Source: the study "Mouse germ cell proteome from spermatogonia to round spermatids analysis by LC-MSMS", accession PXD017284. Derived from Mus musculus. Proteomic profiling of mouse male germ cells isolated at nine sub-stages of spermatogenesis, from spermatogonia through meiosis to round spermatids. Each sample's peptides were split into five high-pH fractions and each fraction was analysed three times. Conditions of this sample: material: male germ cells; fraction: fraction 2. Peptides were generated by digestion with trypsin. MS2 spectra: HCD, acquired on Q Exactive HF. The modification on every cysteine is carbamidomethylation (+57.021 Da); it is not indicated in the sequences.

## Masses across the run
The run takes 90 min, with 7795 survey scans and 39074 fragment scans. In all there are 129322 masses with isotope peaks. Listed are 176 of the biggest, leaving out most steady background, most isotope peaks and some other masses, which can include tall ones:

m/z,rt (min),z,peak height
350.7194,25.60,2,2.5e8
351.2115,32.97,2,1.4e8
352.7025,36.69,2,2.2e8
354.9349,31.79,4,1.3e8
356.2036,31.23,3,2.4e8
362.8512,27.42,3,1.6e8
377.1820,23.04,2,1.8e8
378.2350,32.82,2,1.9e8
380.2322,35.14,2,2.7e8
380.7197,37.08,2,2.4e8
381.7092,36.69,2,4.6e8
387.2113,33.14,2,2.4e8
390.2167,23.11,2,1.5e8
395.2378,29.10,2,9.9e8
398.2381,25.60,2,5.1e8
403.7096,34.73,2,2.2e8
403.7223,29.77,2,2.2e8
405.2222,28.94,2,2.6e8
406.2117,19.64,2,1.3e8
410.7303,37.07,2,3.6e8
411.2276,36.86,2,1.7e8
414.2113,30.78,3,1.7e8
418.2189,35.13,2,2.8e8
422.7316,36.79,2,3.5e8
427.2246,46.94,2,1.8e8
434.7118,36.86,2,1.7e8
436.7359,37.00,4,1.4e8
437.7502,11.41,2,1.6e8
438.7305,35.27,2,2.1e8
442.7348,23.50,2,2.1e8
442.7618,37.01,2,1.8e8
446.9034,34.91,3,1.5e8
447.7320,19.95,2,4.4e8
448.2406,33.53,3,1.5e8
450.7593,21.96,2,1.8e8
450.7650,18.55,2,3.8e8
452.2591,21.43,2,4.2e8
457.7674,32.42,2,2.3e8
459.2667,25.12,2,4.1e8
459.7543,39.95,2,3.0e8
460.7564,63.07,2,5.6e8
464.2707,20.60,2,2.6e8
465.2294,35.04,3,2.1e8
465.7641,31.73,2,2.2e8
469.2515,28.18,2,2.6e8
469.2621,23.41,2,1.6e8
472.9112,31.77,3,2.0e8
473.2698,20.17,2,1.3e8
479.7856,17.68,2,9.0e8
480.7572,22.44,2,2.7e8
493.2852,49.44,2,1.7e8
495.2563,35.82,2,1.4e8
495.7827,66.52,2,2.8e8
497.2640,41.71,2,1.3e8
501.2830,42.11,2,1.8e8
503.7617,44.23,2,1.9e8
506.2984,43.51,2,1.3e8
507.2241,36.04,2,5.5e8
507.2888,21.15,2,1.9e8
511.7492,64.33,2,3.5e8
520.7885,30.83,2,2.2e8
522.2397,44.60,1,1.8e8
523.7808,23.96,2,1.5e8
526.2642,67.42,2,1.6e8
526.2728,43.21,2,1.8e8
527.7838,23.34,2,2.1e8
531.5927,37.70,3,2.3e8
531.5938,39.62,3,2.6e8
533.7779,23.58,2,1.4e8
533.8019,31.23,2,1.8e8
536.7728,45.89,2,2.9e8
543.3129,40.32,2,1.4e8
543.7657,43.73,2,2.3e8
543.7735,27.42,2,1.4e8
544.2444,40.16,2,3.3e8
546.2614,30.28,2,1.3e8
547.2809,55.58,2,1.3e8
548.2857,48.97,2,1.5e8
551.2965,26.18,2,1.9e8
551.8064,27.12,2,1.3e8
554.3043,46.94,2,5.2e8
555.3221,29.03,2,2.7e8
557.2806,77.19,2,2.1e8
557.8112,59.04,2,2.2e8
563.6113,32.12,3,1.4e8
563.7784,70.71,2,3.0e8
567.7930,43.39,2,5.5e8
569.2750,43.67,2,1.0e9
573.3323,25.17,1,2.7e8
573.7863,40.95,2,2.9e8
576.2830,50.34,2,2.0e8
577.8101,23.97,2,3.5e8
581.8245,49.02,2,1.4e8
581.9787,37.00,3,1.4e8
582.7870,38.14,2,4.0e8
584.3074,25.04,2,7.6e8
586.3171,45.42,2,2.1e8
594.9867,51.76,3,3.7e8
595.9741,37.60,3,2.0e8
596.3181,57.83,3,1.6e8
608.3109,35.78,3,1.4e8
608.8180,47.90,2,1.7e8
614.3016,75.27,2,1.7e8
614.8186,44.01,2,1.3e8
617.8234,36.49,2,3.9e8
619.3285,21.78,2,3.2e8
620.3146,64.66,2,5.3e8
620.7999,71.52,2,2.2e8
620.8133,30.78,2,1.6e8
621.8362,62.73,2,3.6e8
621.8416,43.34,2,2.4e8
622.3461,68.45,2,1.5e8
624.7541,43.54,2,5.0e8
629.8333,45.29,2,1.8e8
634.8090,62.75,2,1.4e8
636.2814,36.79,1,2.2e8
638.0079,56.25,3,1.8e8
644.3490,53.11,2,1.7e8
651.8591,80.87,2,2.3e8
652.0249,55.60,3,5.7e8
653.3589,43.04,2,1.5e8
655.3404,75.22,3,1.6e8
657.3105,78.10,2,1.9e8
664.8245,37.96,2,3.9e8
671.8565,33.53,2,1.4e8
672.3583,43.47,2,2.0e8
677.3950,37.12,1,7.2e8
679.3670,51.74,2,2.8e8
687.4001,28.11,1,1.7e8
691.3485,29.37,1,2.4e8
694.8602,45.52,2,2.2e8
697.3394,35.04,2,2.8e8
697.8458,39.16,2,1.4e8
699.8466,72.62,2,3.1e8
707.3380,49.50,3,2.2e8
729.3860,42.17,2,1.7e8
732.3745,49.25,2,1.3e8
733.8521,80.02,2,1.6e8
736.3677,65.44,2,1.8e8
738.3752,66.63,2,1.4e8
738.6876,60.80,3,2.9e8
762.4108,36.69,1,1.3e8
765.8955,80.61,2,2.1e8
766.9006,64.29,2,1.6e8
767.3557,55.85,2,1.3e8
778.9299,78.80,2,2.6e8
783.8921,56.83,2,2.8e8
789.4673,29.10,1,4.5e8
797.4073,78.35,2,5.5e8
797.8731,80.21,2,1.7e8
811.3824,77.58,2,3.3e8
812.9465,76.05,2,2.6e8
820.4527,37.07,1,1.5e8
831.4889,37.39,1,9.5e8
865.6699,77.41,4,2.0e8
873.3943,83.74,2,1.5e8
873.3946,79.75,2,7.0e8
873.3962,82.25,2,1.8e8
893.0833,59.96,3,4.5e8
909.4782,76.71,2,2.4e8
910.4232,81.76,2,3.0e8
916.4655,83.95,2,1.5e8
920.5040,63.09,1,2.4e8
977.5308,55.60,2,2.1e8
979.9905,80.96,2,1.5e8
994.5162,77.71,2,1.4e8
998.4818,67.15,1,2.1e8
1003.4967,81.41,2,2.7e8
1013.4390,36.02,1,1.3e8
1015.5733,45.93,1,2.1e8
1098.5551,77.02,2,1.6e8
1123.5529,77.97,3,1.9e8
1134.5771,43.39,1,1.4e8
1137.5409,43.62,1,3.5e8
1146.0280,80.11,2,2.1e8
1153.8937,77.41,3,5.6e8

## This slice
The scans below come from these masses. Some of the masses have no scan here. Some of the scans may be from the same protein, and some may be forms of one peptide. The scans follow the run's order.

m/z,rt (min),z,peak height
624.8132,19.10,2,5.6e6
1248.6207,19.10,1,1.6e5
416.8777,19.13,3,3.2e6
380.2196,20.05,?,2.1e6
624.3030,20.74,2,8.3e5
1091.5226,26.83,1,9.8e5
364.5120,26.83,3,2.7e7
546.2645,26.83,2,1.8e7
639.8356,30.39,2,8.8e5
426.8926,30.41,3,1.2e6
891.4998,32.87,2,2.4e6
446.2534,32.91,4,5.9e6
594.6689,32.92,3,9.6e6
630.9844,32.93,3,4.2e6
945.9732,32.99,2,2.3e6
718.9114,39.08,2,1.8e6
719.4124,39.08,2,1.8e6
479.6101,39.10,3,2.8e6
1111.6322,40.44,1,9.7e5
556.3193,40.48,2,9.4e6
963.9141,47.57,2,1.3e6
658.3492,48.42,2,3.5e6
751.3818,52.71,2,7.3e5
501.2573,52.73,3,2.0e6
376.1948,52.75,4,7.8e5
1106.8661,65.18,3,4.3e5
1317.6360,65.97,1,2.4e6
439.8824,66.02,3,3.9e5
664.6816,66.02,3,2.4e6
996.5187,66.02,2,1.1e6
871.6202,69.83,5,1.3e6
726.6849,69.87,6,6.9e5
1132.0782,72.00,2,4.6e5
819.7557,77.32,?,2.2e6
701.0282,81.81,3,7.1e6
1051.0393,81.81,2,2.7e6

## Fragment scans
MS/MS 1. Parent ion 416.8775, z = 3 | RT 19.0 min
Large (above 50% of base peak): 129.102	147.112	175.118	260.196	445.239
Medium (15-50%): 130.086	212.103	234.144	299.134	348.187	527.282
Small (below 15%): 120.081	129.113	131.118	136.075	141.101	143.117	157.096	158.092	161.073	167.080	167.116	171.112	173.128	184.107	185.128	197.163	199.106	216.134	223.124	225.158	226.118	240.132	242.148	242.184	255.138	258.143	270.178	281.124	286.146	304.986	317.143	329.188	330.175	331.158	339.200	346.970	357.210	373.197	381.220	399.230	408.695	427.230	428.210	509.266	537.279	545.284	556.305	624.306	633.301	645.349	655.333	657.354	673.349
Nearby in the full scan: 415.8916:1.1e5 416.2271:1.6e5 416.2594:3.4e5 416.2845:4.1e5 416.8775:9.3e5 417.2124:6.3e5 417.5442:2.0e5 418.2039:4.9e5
Peak identities:
129.10	y1-18
130.09	y1-17
147.11	y1
184.11	PN-28 internal
212.10	PN internal
216.13	y2-18
223.12	y4(2+)
225.16	b2-17
234.14	y2
242.18	b2
281.12	PNS-18 internal
299.13	PNS internal
317.14	STAG internal
330.18	y3-18
331.16	y3-17
339.20	b3-18
348.19	y3
357.21	b3
427.23	y4-18
428.21	y4-17
445.24	y4
527.28	b5-18
633.30	y6
655.33	b7-18
673.35	b7
Assignment: KLDSTAGMPNSK, 99%
From: Proliferation marker protein Ki-67 (Mki67, E9PVX6)

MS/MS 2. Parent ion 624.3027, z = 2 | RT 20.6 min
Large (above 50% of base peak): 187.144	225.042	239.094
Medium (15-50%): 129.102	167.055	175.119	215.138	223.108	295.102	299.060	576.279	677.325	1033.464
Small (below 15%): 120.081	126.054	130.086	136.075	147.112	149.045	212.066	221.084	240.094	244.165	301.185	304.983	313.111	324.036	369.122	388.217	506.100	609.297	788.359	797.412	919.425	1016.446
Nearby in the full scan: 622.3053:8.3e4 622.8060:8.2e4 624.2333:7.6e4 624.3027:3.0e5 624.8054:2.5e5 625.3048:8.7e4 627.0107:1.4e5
Peak identities:
129.10	y1-18
130.09	y1-17
147.11	y1
187.14	a2
215.14	b2
244.17	y2
301.19	y3
388.22	y4
576.28	y6
677.33	y7
788.36	y8-17
919.43	y9
1016.45	y10-17
1033.46	y10
Assignment: TINNQTGMSGPK, 99%
From: Map kinase phosphatase-M A1 isoform (Dusp16, Q99MG6)

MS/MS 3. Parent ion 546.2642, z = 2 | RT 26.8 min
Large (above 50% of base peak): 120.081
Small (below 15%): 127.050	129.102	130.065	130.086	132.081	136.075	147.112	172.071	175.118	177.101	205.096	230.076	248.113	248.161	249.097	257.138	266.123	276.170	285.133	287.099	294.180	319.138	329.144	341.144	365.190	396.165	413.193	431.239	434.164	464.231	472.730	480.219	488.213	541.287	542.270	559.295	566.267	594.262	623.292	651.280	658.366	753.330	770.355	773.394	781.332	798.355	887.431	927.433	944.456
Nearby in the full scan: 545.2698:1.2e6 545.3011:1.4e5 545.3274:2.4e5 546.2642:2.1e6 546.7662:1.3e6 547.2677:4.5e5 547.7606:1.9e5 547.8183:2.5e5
Peak identities:
120.08	Imm-F
129.10	y1-18
130.09	y1-17
147.11	y1
172.07	GN internal
177.10	a2
205.10	b2
230.08	ND internal
257.14	HF-28 internal
266.12	QH internal
276.17	y2-18
285.13	HF internal
287.10	GND internal
294.18	y2
319.14	b3
329.14	NDV internal
365.19	VQH internal
413.19	QHF internal
431.24	y3
434.16	b4
472.73	y8(2+)
480.22	DVQH internal
541.29	y4-18
542.27	y4-17
559.30	y4
658.37	y5
770.36	a7
773.39	y6
781.33	b7-17
798.36	b7
887.43	y7
927.43	y8-17
944.46	y8
Assignment: FGNDVQHFK, 99%
From: Growth factor receptor-bound protein 2 (Grb2, Q60631)

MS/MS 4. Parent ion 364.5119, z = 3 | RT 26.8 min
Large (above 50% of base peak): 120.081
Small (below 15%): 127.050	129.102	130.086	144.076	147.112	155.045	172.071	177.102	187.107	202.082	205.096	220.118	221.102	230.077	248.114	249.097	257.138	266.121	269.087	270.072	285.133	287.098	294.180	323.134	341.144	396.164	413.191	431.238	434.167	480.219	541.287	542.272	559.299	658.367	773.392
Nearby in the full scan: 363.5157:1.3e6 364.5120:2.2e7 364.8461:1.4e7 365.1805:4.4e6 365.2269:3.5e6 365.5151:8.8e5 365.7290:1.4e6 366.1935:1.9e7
Same neutral mass as scan 3, at another charge and at about the same time. Recurring here: scan 3's b2, b4, y1, y2, y3, y4, y5 and y6.
Peak identities:
120.08	Imm-F
129.10	y1-18
130.09	y1-17
144.08	GN-28 internal
147.11	y1
172.07	GN internal
177.10	a2
202.08	ND-28 internal
205.10	b2
230.08	ND internal
257.14	HF-28 internal
266.12	QH internal
285.13	HF internal
287.10	GND internal
294.18	y2
413.19	QHF internal
431.24	y3
434.17	b4
480.22	DVQH internal
541.29	y4-18
542.27	y4-17
559.30	y4
658.37	y5
773.39	y6
Assignment: FGNDVQHFK, 99%
From: Growth factor receptor-bound protein 2 (Grb2, Q60631)

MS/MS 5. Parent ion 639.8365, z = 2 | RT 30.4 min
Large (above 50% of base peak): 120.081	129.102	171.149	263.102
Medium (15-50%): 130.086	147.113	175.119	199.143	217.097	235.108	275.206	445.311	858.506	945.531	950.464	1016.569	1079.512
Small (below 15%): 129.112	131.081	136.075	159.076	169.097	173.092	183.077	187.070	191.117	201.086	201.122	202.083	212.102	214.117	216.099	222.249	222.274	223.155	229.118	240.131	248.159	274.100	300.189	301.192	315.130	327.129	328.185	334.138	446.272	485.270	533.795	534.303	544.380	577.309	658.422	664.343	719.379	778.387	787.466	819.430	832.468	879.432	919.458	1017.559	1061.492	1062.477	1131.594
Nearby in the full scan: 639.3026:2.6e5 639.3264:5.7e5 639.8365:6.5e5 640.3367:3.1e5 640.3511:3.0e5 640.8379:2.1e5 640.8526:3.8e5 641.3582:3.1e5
Peak identities:
120.08	Imm-F
129.10	y1-18
130.09	y1-17
131.08	AS-28 internal
147.11	y1
159.08	AS internal
173.09	AE-28 internal
183.08	AE-18 internal
187.07	DA internal
201.09	AE internal
214.12	NV internal
235.11	a2
263.10	b2
274.10	DAS internal
275.21	y2
315.13	AEN internal
334.14	b3
445.31	y4
544.38	y5
658.42	y6
787.47	y7
858.51	y8
945.53	y9
1016.57	y10
1131.59	y11
Assignment: FDASAENVGIKK, 99%
From: Proliferation marker protein Ki-67 (Mki67, E9PVX6)

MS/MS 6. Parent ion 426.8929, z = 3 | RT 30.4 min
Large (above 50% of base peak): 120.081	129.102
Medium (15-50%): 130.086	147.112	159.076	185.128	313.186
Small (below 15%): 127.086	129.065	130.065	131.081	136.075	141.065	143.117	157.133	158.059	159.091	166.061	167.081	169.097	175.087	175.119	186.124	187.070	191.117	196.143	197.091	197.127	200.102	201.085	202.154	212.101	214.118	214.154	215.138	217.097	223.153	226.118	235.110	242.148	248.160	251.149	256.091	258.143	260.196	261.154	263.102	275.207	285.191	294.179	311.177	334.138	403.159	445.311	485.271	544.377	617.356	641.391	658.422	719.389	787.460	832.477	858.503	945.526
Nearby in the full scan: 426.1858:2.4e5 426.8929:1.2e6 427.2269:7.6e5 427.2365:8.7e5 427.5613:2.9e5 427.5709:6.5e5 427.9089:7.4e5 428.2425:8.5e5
The same neutral mass as scan 5, in a different charge state and at about the same time. Shared peaks include that scan's y1, y2, y4, y5, y6, y7, y8 and y9.
Peak identities:
120.08	Imm-F
129.10	y1-18
130.09	y1-17
147.11	y1
235.11	a2
263.10	b2
275.21	y2
334.14	b3
403.16	b4-18
445.31	y4
544.38	y5
641.39	y6-17
658.42	y6
787.46	y7
858.50	y8
945.53	y9
Assignment: FDASAENVGIKK, 99%
From: Proliferation marker protein Ki-67 (Mki67, E9PVX6)

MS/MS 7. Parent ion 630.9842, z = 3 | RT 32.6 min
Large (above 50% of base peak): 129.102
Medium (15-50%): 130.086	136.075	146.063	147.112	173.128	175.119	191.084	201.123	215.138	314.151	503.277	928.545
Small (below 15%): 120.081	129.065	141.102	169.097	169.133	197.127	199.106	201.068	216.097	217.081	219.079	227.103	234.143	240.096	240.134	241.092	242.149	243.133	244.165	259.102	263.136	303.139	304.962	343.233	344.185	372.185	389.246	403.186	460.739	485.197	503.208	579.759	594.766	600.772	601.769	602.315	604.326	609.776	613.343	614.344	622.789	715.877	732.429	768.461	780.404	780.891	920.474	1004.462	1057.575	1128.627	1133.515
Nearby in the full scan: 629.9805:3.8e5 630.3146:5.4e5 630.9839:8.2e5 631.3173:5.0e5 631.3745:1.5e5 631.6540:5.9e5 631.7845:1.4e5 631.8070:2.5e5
Peak identities:
129.10	y1-18
130.09	y1-17
147.11	y1
191.08	a2
201.07	b2-18
219.08	b2
314.15	b3-18
503.28	y5
604.33	y6
715.88	y14(2+)
732.43	y7
780.40	y15(2+)
928.55	y9
1057.58	y10
1128.63	y11
Assignment: MSLESSQAEPVKTPASTK, 99%
From: Proliferation marker protein Ki-67 (Mki67, E9PVX6)

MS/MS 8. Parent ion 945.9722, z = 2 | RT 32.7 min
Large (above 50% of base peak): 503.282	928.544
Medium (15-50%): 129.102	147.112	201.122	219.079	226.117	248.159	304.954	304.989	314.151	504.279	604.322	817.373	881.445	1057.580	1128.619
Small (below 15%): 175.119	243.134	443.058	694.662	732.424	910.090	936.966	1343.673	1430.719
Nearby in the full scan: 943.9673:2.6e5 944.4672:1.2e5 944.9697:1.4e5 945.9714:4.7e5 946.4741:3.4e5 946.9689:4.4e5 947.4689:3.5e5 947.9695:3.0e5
The same neutral mass as scan 7, in a different charge state and at about the same time. The peaks in common include scan 7's b2, y1, y5, y6, y7, y9, y10 and y11.
Peak identities:
129.10	y1-18
147.11	y1
201.12	SL internal
219.08	b2
243.13	LE internal
248.16	y2
314.15	b3-18
503.28	y5
604.32	y6
732.42	y7
928.54	y9
936.97	parent-18(2+)
1057.58	y10
1128.62	y11
Assignment: MSLESSQAEPVKTPASTK, 99%
From: Proliferation marker protein Ki-67 (Mki67, E9PVX6)

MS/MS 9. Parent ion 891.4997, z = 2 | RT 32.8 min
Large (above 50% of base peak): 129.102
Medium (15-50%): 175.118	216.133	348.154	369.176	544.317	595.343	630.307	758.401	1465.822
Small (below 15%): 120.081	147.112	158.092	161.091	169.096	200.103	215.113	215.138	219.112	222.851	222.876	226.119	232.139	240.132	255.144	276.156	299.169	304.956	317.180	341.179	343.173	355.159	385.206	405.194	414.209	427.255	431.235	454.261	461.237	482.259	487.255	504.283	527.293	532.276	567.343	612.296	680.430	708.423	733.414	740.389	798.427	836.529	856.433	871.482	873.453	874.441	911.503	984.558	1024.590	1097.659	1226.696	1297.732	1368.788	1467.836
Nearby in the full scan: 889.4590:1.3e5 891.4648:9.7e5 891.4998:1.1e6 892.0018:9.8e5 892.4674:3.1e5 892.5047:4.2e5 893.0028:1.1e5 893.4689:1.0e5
Peak identities:
129.10	y1-18
147.11	y1
161.09	a2
240.13	PAA internal
276.16	y2
299.17	b3-18
317.18	b3
355.16	PQE internal
369.18	PAAE internal
385.21	AAEI internal
405.19	y3
427.26	AEIL internal
482.26	PAAEI internal
504.28	b10-17(2+)
595.34	PAAEIL internal
612.30	y5-18
630.31	y5
733.41	y13(2+)
740.39	y6-18
758.40	y6
798.43	b8
871.48	y7
911.50	b9
984.56	y8
1024.59	b10
1097.66	y9
1226.70	y10
1297.73	y11
1368.79	y12
1465.82	y13
Assignment: TSKPAAEILIKPQEEK, 99%
From: Proliferation marker protein Ki-67 (Mki67, E9PVX6)

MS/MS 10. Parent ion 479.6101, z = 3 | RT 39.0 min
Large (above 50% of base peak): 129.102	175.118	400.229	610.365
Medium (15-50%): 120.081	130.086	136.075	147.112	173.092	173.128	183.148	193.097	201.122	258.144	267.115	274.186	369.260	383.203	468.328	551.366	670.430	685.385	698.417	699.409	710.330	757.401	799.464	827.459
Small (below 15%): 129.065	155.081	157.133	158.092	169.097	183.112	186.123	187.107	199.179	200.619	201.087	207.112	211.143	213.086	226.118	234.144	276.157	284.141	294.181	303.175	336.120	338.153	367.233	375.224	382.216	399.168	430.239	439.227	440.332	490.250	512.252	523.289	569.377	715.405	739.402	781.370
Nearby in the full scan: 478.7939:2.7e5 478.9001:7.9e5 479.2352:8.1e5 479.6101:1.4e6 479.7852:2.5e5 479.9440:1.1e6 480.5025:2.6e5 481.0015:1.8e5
Peak identities:
158.09	y1-17
175.12	y1
200.62	y3(2+)
303.18	y2
369.26	b3
382.22	y3-18
383.20	y3-17
400.23	y3
440.33	a4
468.33	b4
551.37	b5-18
569.38	b5
610.37	y5
698.42	b6
739.40	y6
799.46	a7
827.46	b7
Assignment: RLVVTEEPIPQR, 99%
From: Proliferation marker protein Ki-67 (Mki67, E9PVX6)

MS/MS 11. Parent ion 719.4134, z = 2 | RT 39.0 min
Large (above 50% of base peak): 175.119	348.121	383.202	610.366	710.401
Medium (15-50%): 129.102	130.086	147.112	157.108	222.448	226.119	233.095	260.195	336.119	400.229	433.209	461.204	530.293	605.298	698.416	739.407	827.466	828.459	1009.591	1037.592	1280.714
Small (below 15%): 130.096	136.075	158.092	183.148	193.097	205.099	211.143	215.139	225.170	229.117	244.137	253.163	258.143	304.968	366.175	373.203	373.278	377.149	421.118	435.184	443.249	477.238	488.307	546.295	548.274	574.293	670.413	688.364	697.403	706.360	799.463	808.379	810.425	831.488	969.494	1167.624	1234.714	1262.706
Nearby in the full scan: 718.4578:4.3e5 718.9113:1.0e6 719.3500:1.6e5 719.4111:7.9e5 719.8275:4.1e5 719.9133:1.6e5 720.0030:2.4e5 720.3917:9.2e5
Peak identities:
157.11	y1-18
158.09	y1-17
175.12	y1
253.16	b2-17
383.20	y3-17
400.23	y3
610.37	y5
698.42	b6
710.40	parent-17(2+)
739.41	y6
799.46	a7
810.43	b7-17
827.47	b7
969.49	y8
1037.59	b9
1167.62	y10
1234.71	a11
1262.71	b11
1280.71	y11
Assignment: RLVVTEEPIPQR isolated at M+1, 99%
From: Proliferation marker protein Ki-67 (Mki67, E9PVX6)

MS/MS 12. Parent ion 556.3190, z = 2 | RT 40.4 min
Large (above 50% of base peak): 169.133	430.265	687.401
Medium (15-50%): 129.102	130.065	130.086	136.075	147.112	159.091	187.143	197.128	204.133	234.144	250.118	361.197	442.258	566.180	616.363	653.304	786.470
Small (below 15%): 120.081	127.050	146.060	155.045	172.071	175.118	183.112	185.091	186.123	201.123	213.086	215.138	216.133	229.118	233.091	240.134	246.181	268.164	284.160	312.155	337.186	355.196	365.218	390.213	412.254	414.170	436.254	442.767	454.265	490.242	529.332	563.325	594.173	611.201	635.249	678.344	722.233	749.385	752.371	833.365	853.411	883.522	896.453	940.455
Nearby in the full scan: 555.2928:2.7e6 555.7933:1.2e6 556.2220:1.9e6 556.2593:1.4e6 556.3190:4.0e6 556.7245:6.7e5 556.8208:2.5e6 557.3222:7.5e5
Peak identities:
129.10	y1-18
130.09	y1-17
147.11	y1
201.12	a2
216.13	y2-18
229.12	b2
234.14	y2
268.16	PVA internal
284.16	SVP internal
312.16	DPV internal
355.20	PVAS internal
412.25	y4-18
430.27	y4
454.27	PVASV internal
529.33	y5
616.36	y6
687.40	y7
786.47	y8
883.52	y9
Assignment: IDPVASVPVSK, 99%
From: Proliferation marker protein Ki-67 (Mki67, E9PVX6)

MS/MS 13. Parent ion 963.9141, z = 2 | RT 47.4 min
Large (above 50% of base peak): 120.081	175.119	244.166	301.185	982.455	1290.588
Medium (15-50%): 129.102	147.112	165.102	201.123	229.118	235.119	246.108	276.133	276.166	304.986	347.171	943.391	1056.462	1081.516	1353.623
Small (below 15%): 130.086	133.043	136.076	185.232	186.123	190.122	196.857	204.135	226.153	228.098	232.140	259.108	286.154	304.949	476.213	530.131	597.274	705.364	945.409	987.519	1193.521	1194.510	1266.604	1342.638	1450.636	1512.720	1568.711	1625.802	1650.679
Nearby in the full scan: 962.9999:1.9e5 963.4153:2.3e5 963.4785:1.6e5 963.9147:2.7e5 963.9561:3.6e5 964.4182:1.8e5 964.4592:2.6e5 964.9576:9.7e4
Peak identities:
120.08	Imm-F
133.04	Imm-C(cam)
175.12	y1
232.14	y2
259.11	b2-17
276.13	b2
347.17	b3
476.21	b4
597.27	y10(2+)
943.39	y8
1056.46	y9
1193.52	y10
1290.59	y11
1450.64	y12
1650.68	y14
Assignment: FQAECPHLCETSFSGR isolated at M+1, 99%
From: Dual specificity protein phosphatase (Dusp9, Q7TNL7)

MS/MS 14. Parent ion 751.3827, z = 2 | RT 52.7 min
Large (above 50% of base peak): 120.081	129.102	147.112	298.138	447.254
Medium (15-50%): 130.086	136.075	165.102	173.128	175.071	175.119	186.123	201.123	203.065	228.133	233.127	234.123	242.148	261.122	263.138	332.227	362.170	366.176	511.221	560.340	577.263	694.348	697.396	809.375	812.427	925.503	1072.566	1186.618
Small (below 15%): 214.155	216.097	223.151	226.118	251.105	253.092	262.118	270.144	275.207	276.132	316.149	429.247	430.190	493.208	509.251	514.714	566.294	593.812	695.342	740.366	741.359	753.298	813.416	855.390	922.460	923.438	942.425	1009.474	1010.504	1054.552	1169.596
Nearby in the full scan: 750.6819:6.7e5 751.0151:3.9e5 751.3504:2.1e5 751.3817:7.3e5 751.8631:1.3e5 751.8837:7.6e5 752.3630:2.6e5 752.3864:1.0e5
Peak identities:
120.08	Imm-F
129.10	y1-18
130.09	y1-17
147.11	y1
173.13	SI-28 internal
175.07	a2
186.12	GK internal
201.12	SI internal
203.07	b2
228.13	IN internal
234.12	NF-28 internal
253.09	DH internal
262.12	NF internal
275.21	y2
298.14	b3-18
316.15	b3
332.23	y3
366.18	LDH internal
429.25	y4-18
430.19	b4
447.25	y4
560.34	y5
577.26	b5
593.81	y10(2+)
697.40	y6
812.43	y7
925.50	y8
942.43	b8
1072.57	y9
1169.60	y10-17
1186.62	y10
Assignment: DSINFLDHIN[Deamidated]GKK, 99%
From: Zinc finger matrin-type protein 2 (Zmat2, Q9CPW7)

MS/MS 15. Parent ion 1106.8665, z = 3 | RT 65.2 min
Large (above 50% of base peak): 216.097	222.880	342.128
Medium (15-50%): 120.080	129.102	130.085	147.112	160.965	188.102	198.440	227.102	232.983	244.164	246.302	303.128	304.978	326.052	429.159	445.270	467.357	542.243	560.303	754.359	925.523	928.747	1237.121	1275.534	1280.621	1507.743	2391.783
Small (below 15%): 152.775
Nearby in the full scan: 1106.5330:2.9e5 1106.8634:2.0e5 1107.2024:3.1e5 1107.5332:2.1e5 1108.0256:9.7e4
Peak identities:
120.08	Imm-F
129.10	y1-18
130.09	y1-17
147.11	y1
188.10	a2
216.10	b2
227.10	PE internal
303.13	b3
342.13	PED internal
429.16	SPED internal
445.27	y4
542.24	PEDLS internal
560.30	y5
1237.12	y23(2+)
1280.62	y24(2+)
1507.74	y28(2+)
Assignment: SQSPEDLSGVQEVFQTSGHNKDSVTVDNLAK isolated at M+2, 60%; none of these, 40%
From: Proliferation marker protein Ki-67 (Mki67, E9PVX6), if the peptide is right

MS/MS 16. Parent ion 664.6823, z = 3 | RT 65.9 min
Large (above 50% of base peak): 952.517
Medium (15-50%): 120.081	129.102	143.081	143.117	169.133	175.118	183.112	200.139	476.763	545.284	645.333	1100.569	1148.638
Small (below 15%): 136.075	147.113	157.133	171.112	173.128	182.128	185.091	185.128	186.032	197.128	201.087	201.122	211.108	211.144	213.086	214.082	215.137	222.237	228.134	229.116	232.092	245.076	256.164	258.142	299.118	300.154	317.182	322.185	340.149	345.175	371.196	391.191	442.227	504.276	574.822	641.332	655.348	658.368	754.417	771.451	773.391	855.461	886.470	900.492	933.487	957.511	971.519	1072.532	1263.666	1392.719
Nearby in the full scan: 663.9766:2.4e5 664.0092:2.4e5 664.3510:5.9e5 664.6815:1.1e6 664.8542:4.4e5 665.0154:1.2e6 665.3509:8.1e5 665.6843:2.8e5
Peak identities:
143.08	b2
175.12	y1
214.08	SSG-18 internal
232.09	SSG internal
256.16	b3
258.14	SGI internal
300.15	GIE internal
345.18	ISSG internal
391.19	y3
476.76	y8(2+)
504.28	y4
574.82	y10(2+)
641.33	y5
754.42	y6
773.39	y14-17(2+)
855.46	y7
952.52	y8
1148.64	y10
1263.67	y11
Assignment: AAISSGIEDPVPTLHLTDR, 99%
From: CCR4-NOT transcription complex subunit 3 (Cnot3, Q8K0V4)
Another precursor seems to contribute: QVEAELLPCLR (2+, m/z 664.35): b2 228.13, y4 545.28, y5 658.37, y6 771.45, y7 900.49, y9 1100.57

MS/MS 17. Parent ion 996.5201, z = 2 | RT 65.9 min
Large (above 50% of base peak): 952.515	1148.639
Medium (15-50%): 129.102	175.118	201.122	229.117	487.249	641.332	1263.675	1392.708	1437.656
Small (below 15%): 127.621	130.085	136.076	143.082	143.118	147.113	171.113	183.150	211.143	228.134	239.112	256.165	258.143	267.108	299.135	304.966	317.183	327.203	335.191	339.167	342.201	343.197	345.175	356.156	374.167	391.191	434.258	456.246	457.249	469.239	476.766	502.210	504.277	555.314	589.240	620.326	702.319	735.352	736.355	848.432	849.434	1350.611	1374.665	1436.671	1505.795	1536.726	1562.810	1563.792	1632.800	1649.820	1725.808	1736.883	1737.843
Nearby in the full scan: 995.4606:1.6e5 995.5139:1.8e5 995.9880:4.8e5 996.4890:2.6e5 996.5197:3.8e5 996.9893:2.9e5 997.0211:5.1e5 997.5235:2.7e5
Same neutral mass as scan 16, at another charge and at about the same time. Recurring here: scan 16's b3, y1, y3, y4, y5, y8, y10 and y11.
Peak identities:
143.08	b2
143.12	GI-28 internal
171.11	GI internal
175.12	y1
201.12	IS internal
256.17	b3
258.14	SGI internal
343.20	b4
345.18	ISSG internal
374.17	y3-17
391.19	y3
469.24	b6-18
487.25	b6
504.28	y4
641.33	y5
952.52	y8
1148.64	y10
1263.68	y11
1392.71	y12
1505.80	y13
1562.81	y14
1632.80	y15-17
1736.88	y16
Assignment: AAISSGIEDPVPTLHLTDR, 99%
From: CCR4-NOT transcription complex subunit 3 (Cnot3, Q8K0V4)
Another precursor seems to contribute: VELNVSCNNLLDADVTSK (2+, m/z 995.99): y1 147.11, b2 229.12, y3 335.19, b3 342.20, y4 434.26, b4 456.25, b5 555.31, y6 620.33, y7 735.35, y8 848.43, y13 1436.67

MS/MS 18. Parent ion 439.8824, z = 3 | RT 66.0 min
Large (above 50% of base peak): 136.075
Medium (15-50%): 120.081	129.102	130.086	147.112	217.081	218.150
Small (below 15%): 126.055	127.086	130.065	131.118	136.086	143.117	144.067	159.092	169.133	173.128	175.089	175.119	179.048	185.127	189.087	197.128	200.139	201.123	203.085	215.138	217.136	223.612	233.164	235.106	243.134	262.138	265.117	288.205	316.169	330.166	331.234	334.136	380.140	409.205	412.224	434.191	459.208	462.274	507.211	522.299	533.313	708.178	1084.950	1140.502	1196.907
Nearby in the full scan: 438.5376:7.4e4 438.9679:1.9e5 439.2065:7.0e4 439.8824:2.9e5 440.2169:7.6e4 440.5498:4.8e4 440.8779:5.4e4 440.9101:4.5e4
Peak identities:
129.10	y1-18
130.09	y1-17
136.08	Imm-Y
147.11	y1
175.09	AM-28 internal
185.13	LA internal
189.09	a2
200.14	y2-18
201.12	y2-17
203.09	AM internal
215.14	EI-28 internal
217.08	b2
218.15	y2
235.11	YA internal
243.13	EI internal
316.17	AML internal
330.17	b3
331.23	y3
459.21	b4
462.27	y4
533.31	y5
Assignment: SEIEYYAMLAK, 99%
From: Large ribosomal subunit protein eL30 (Rpl30, P62889)

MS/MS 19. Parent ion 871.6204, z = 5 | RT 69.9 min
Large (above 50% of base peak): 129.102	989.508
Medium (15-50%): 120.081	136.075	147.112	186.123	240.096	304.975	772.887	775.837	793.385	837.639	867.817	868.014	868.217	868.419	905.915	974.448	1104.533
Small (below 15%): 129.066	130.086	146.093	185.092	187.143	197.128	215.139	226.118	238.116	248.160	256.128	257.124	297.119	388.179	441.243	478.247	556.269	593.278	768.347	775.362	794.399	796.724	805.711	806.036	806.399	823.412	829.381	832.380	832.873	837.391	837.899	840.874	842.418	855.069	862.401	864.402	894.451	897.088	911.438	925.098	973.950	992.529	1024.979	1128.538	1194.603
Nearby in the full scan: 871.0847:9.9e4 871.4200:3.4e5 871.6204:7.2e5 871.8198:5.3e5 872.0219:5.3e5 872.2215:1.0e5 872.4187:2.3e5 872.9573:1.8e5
Peak identities:
120.08	Imm-F
129.07	GA internal
129.10	y1-18
130.09	y1-17
147.11	y1
186.12	GK internal
197.13	PV internal
226.12	PQ internal
238.12	PAS-18 internal
240.10	b2-17
248.16	y2
256.13	PAS internal
257.12	b2
297.12	b3-17
388.18	SGKD internal
441.24	PASGK internal
478.25	y4
556.27	PASGKD internal
593.28	y5
772.89	y15(2+)
775.84	b14-17(2+)
793.39	y7
796.72	y22(3+)
823.41	y16(2+)
832.38	b15-17(2+)
840.87	b15(2+)
842.42	y23(3+)
867.82	parent-17(5+)
868.01	parent-17(5+) isotope
868.22	parent-17(5+) 2nd isotope
868.42	parent-17(5+) 3rd isotope
905.92	b16-17(2+)
973.95	b17-18(2+)
974.45	b17-17(2+)
989.51	y9
1104.53	y10
1194.60	y22(2+)
Assignment: QQGAHEERPQFSGDLFHPQELFQTPASGKDPVTVDETTK isolated at M+2, 90%
From: Proliferation marker protein Ki-67 (Mki67, E9PVX6)

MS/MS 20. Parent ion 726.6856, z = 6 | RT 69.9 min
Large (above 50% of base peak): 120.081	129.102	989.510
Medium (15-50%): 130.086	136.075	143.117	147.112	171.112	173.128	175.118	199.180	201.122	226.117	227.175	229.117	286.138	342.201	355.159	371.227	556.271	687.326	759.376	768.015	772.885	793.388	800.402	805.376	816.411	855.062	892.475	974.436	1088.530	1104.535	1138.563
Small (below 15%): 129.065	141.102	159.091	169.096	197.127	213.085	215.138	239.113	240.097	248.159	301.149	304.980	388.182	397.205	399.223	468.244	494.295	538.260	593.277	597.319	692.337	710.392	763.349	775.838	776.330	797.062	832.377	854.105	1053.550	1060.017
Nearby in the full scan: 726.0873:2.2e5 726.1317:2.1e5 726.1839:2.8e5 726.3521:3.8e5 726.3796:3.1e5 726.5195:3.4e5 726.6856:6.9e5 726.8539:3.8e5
Peak identities:
120.08	Imm-F
129.10	y1-18
130.09	y1-17
147.11	y1
239.11	b2-18
240.10	b2-17
248.16	y2
286.14	GDL internal
301.15	GKD internal
355.16	PQE internal
388.18	SGKD internal
397.21	y7(2+)
468.24	PQEL internal
556.27	PASGKD internal
593.28	y5
692.34	y6
772.89	y15(2+)
775.84	b14-17(2+)
793.39	y7
832.38	b15-17(2+)
892.48	y8
974.44	b17-17(2+)
989.51	y9
1104.54	y10
Assignment: QQGAHEERPQFSGDLFHPQELFQTPASGKDPVTVDETTK isolated at M+3, 60%; none of these, 40%
From: Proliferation marker protein Ki-67 (Mki67, E9PVX6), if the peptide is right

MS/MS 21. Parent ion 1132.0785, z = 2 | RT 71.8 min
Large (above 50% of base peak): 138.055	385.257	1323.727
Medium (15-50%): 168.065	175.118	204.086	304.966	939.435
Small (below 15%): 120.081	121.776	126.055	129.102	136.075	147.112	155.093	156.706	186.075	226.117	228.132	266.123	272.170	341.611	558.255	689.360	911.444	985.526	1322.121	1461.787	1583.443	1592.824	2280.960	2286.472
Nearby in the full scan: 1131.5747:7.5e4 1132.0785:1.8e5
Peak identities:
175.12	y1
228.13	GGI internal
272.17	y2
385.26	y3
558.26	b6
911.44	a9
939.44	b9
985.53	y9
1323.73	y12
Assignment: NELSGGIMHPQISGEIVDLPR isolated at M+1, 90%
From: Proliferation marker protein Ki-67 (Mki67, E9PVX6)

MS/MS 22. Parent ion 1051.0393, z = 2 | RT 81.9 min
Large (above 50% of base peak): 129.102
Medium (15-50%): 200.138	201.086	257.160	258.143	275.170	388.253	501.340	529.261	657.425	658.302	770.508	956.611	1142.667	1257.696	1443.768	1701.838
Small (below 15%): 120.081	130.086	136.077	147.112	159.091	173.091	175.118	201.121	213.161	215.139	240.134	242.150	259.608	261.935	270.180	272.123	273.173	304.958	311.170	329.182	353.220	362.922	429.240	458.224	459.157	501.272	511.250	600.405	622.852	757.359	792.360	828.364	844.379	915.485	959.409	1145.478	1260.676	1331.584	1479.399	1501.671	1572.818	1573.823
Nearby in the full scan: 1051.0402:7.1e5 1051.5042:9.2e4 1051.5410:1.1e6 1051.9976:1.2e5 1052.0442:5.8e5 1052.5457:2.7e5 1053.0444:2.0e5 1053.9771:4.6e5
Peak identities:
129.10	y1-18
130.09	y1-17
147.11	y1
159.09	Imm-W
173.09	a2
200.14	AK internal
201.09	b2
213.16	VL internal
242.15	LQ internal
257.16	y2-18
258.14	y2-17
270.18	VLG internal
272.12	b3
275.17	y2
311.17	EAK-18 internal
329.18	EAK internal
388.25	y3
458.22	EAKE internal
501.34	y4
511.25	b5-18
529.26	b5
600.41	y5
657.43	y6
658.30	b6
770.51	y7
792.36	b15-17(2+)
844.38	b7
915.49	y16(2+)
956.61	y9
959.41	b8
1142.67	y11
1145.48	b10
1257.70	y12
1331.58	b12
1443.77	y13
1501.67	b14
1572.82	y14
1573.82	y14 isotope
Assignment: AEAKEEWDADSVLGVLLQK, 99%
From: Dual specificity protein phosphatase (Dusp9, Q7TNL7)

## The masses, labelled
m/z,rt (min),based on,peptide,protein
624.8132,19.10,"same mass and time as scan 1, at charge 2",KLDSTAGMPNSK,Mki67
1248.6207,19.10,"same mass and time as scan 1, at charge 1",KLDSTAGMPNSK,Mki67
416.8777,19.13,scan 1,KLDSTAGMPNSK,Mki67
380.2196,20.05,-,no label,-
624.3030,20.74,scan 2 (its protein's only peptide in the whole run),TINNQTGMSGPK,Dusp16 (rests on one peptide)
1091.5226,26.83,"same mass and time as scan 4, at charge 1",FGNDVQHFK,Grb2
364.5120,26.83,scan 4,FGNDVQHFK,Grb2
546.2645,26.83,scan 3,FGNDVQHFK,Grb2
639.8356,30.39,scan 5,FDASAENVGIKK,Mki67
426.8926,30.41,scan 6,FDASAENVGIKK,Mki67
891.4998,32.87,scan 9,TSKPAAEILIKPQEEK,Mki67
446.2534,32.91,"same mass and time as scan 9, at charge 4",TSKPAAEILIKPQEEK,Mki67
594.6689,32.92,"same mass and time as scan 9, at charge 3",TSKPAAEILIKPQEEK,Mki67
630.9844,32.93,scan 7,MSLESSQAEPVKTPASTK,Mki67
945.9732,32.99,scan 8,MSLESSQAEPVKTPASTK,Mki67
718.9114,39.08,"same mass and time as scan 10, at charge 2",RLVVTEEPIPQR,Mki67
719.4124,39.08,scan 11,RLVVTEEPIPQR isolated at M+1,Mki67
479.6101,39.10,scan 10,RLVVTEEPIPQR,Mki67
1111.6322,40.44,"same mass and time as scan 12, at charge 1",IDPVASVPVSK,Mki67
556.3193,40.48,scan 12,IDPVASVPVSK,Mki67
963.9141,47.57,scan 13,FQAECPHLCETSFSGR isolated at M+1,Dusp9
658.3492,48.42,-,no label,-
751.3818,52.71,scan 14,DSINFLDHIN[Deamidated]GKK,Zmat2
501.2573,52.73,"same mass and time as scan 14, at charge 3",DSINFLDHIN[Deamidated]GKK,Zmat2
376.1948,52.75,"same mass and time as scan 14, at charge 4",DSINFLDHIN[Deamidated]GKK,Zmat2
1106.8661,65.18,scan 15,SQSPEDLSGVQEVFQTSGHNKDSVTVDNLAK isolated at M+2 (uncertain),"Mki67, if the peptide is right"
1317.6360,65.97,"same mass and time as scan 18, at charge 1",SEIEYYAMLAK,Rpl30
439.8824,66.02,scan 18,SEIEYYAMLAK,Rpl30
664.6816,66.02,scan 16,AAISSGIEDPVPTLHLTDR,Cnot3
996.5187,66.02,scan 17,AAISSGIEDPVPTLHLTDR,Cnot3
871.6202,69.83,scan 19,QQGAHEERPQFSGDLFHPQELFQTPASGKDPVTVDETTK isolated at M+2,Mki67
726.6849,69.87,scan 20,QQGAHEERPQFSGDLFHPQELFQTPASGKDPVTVDETTK isolated at M+3 (uncertain),"Mki67, if the peptide is right"
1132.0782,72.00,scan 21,NELSGGIMHPQISGEIVDLPR isolated at M+1,Mki67
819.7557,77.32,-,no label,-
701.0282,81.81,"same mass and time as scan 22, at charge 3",AEAKEEWDADSVLGVLLQK,Dusp9
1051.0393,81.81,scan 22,AEAKEEWDADSVLGVLLQK,Dusp9

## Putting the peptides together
- Scans 1, 5, 6, 7, 8, 9, 10, 11, 12, 19 and 21: 8 peptides of Proliferation marker protein Ki-67 (Mki67, E9PVX6). These scans cover residues 1351-1368, 1532-1543, 1782-1820, 2452-2472, 2563-2574, 2714-2724, 3041-3052 and 3107-3122 of its 3177 residues. Scans 15 and 20 may belong here too.
- Scans 13 and 22: 2 peptides of Dual specificity protein phosphatase (Dusp9, Q7TNL7). These scans cover residues 162-180 and 198-213 of its 452 residues.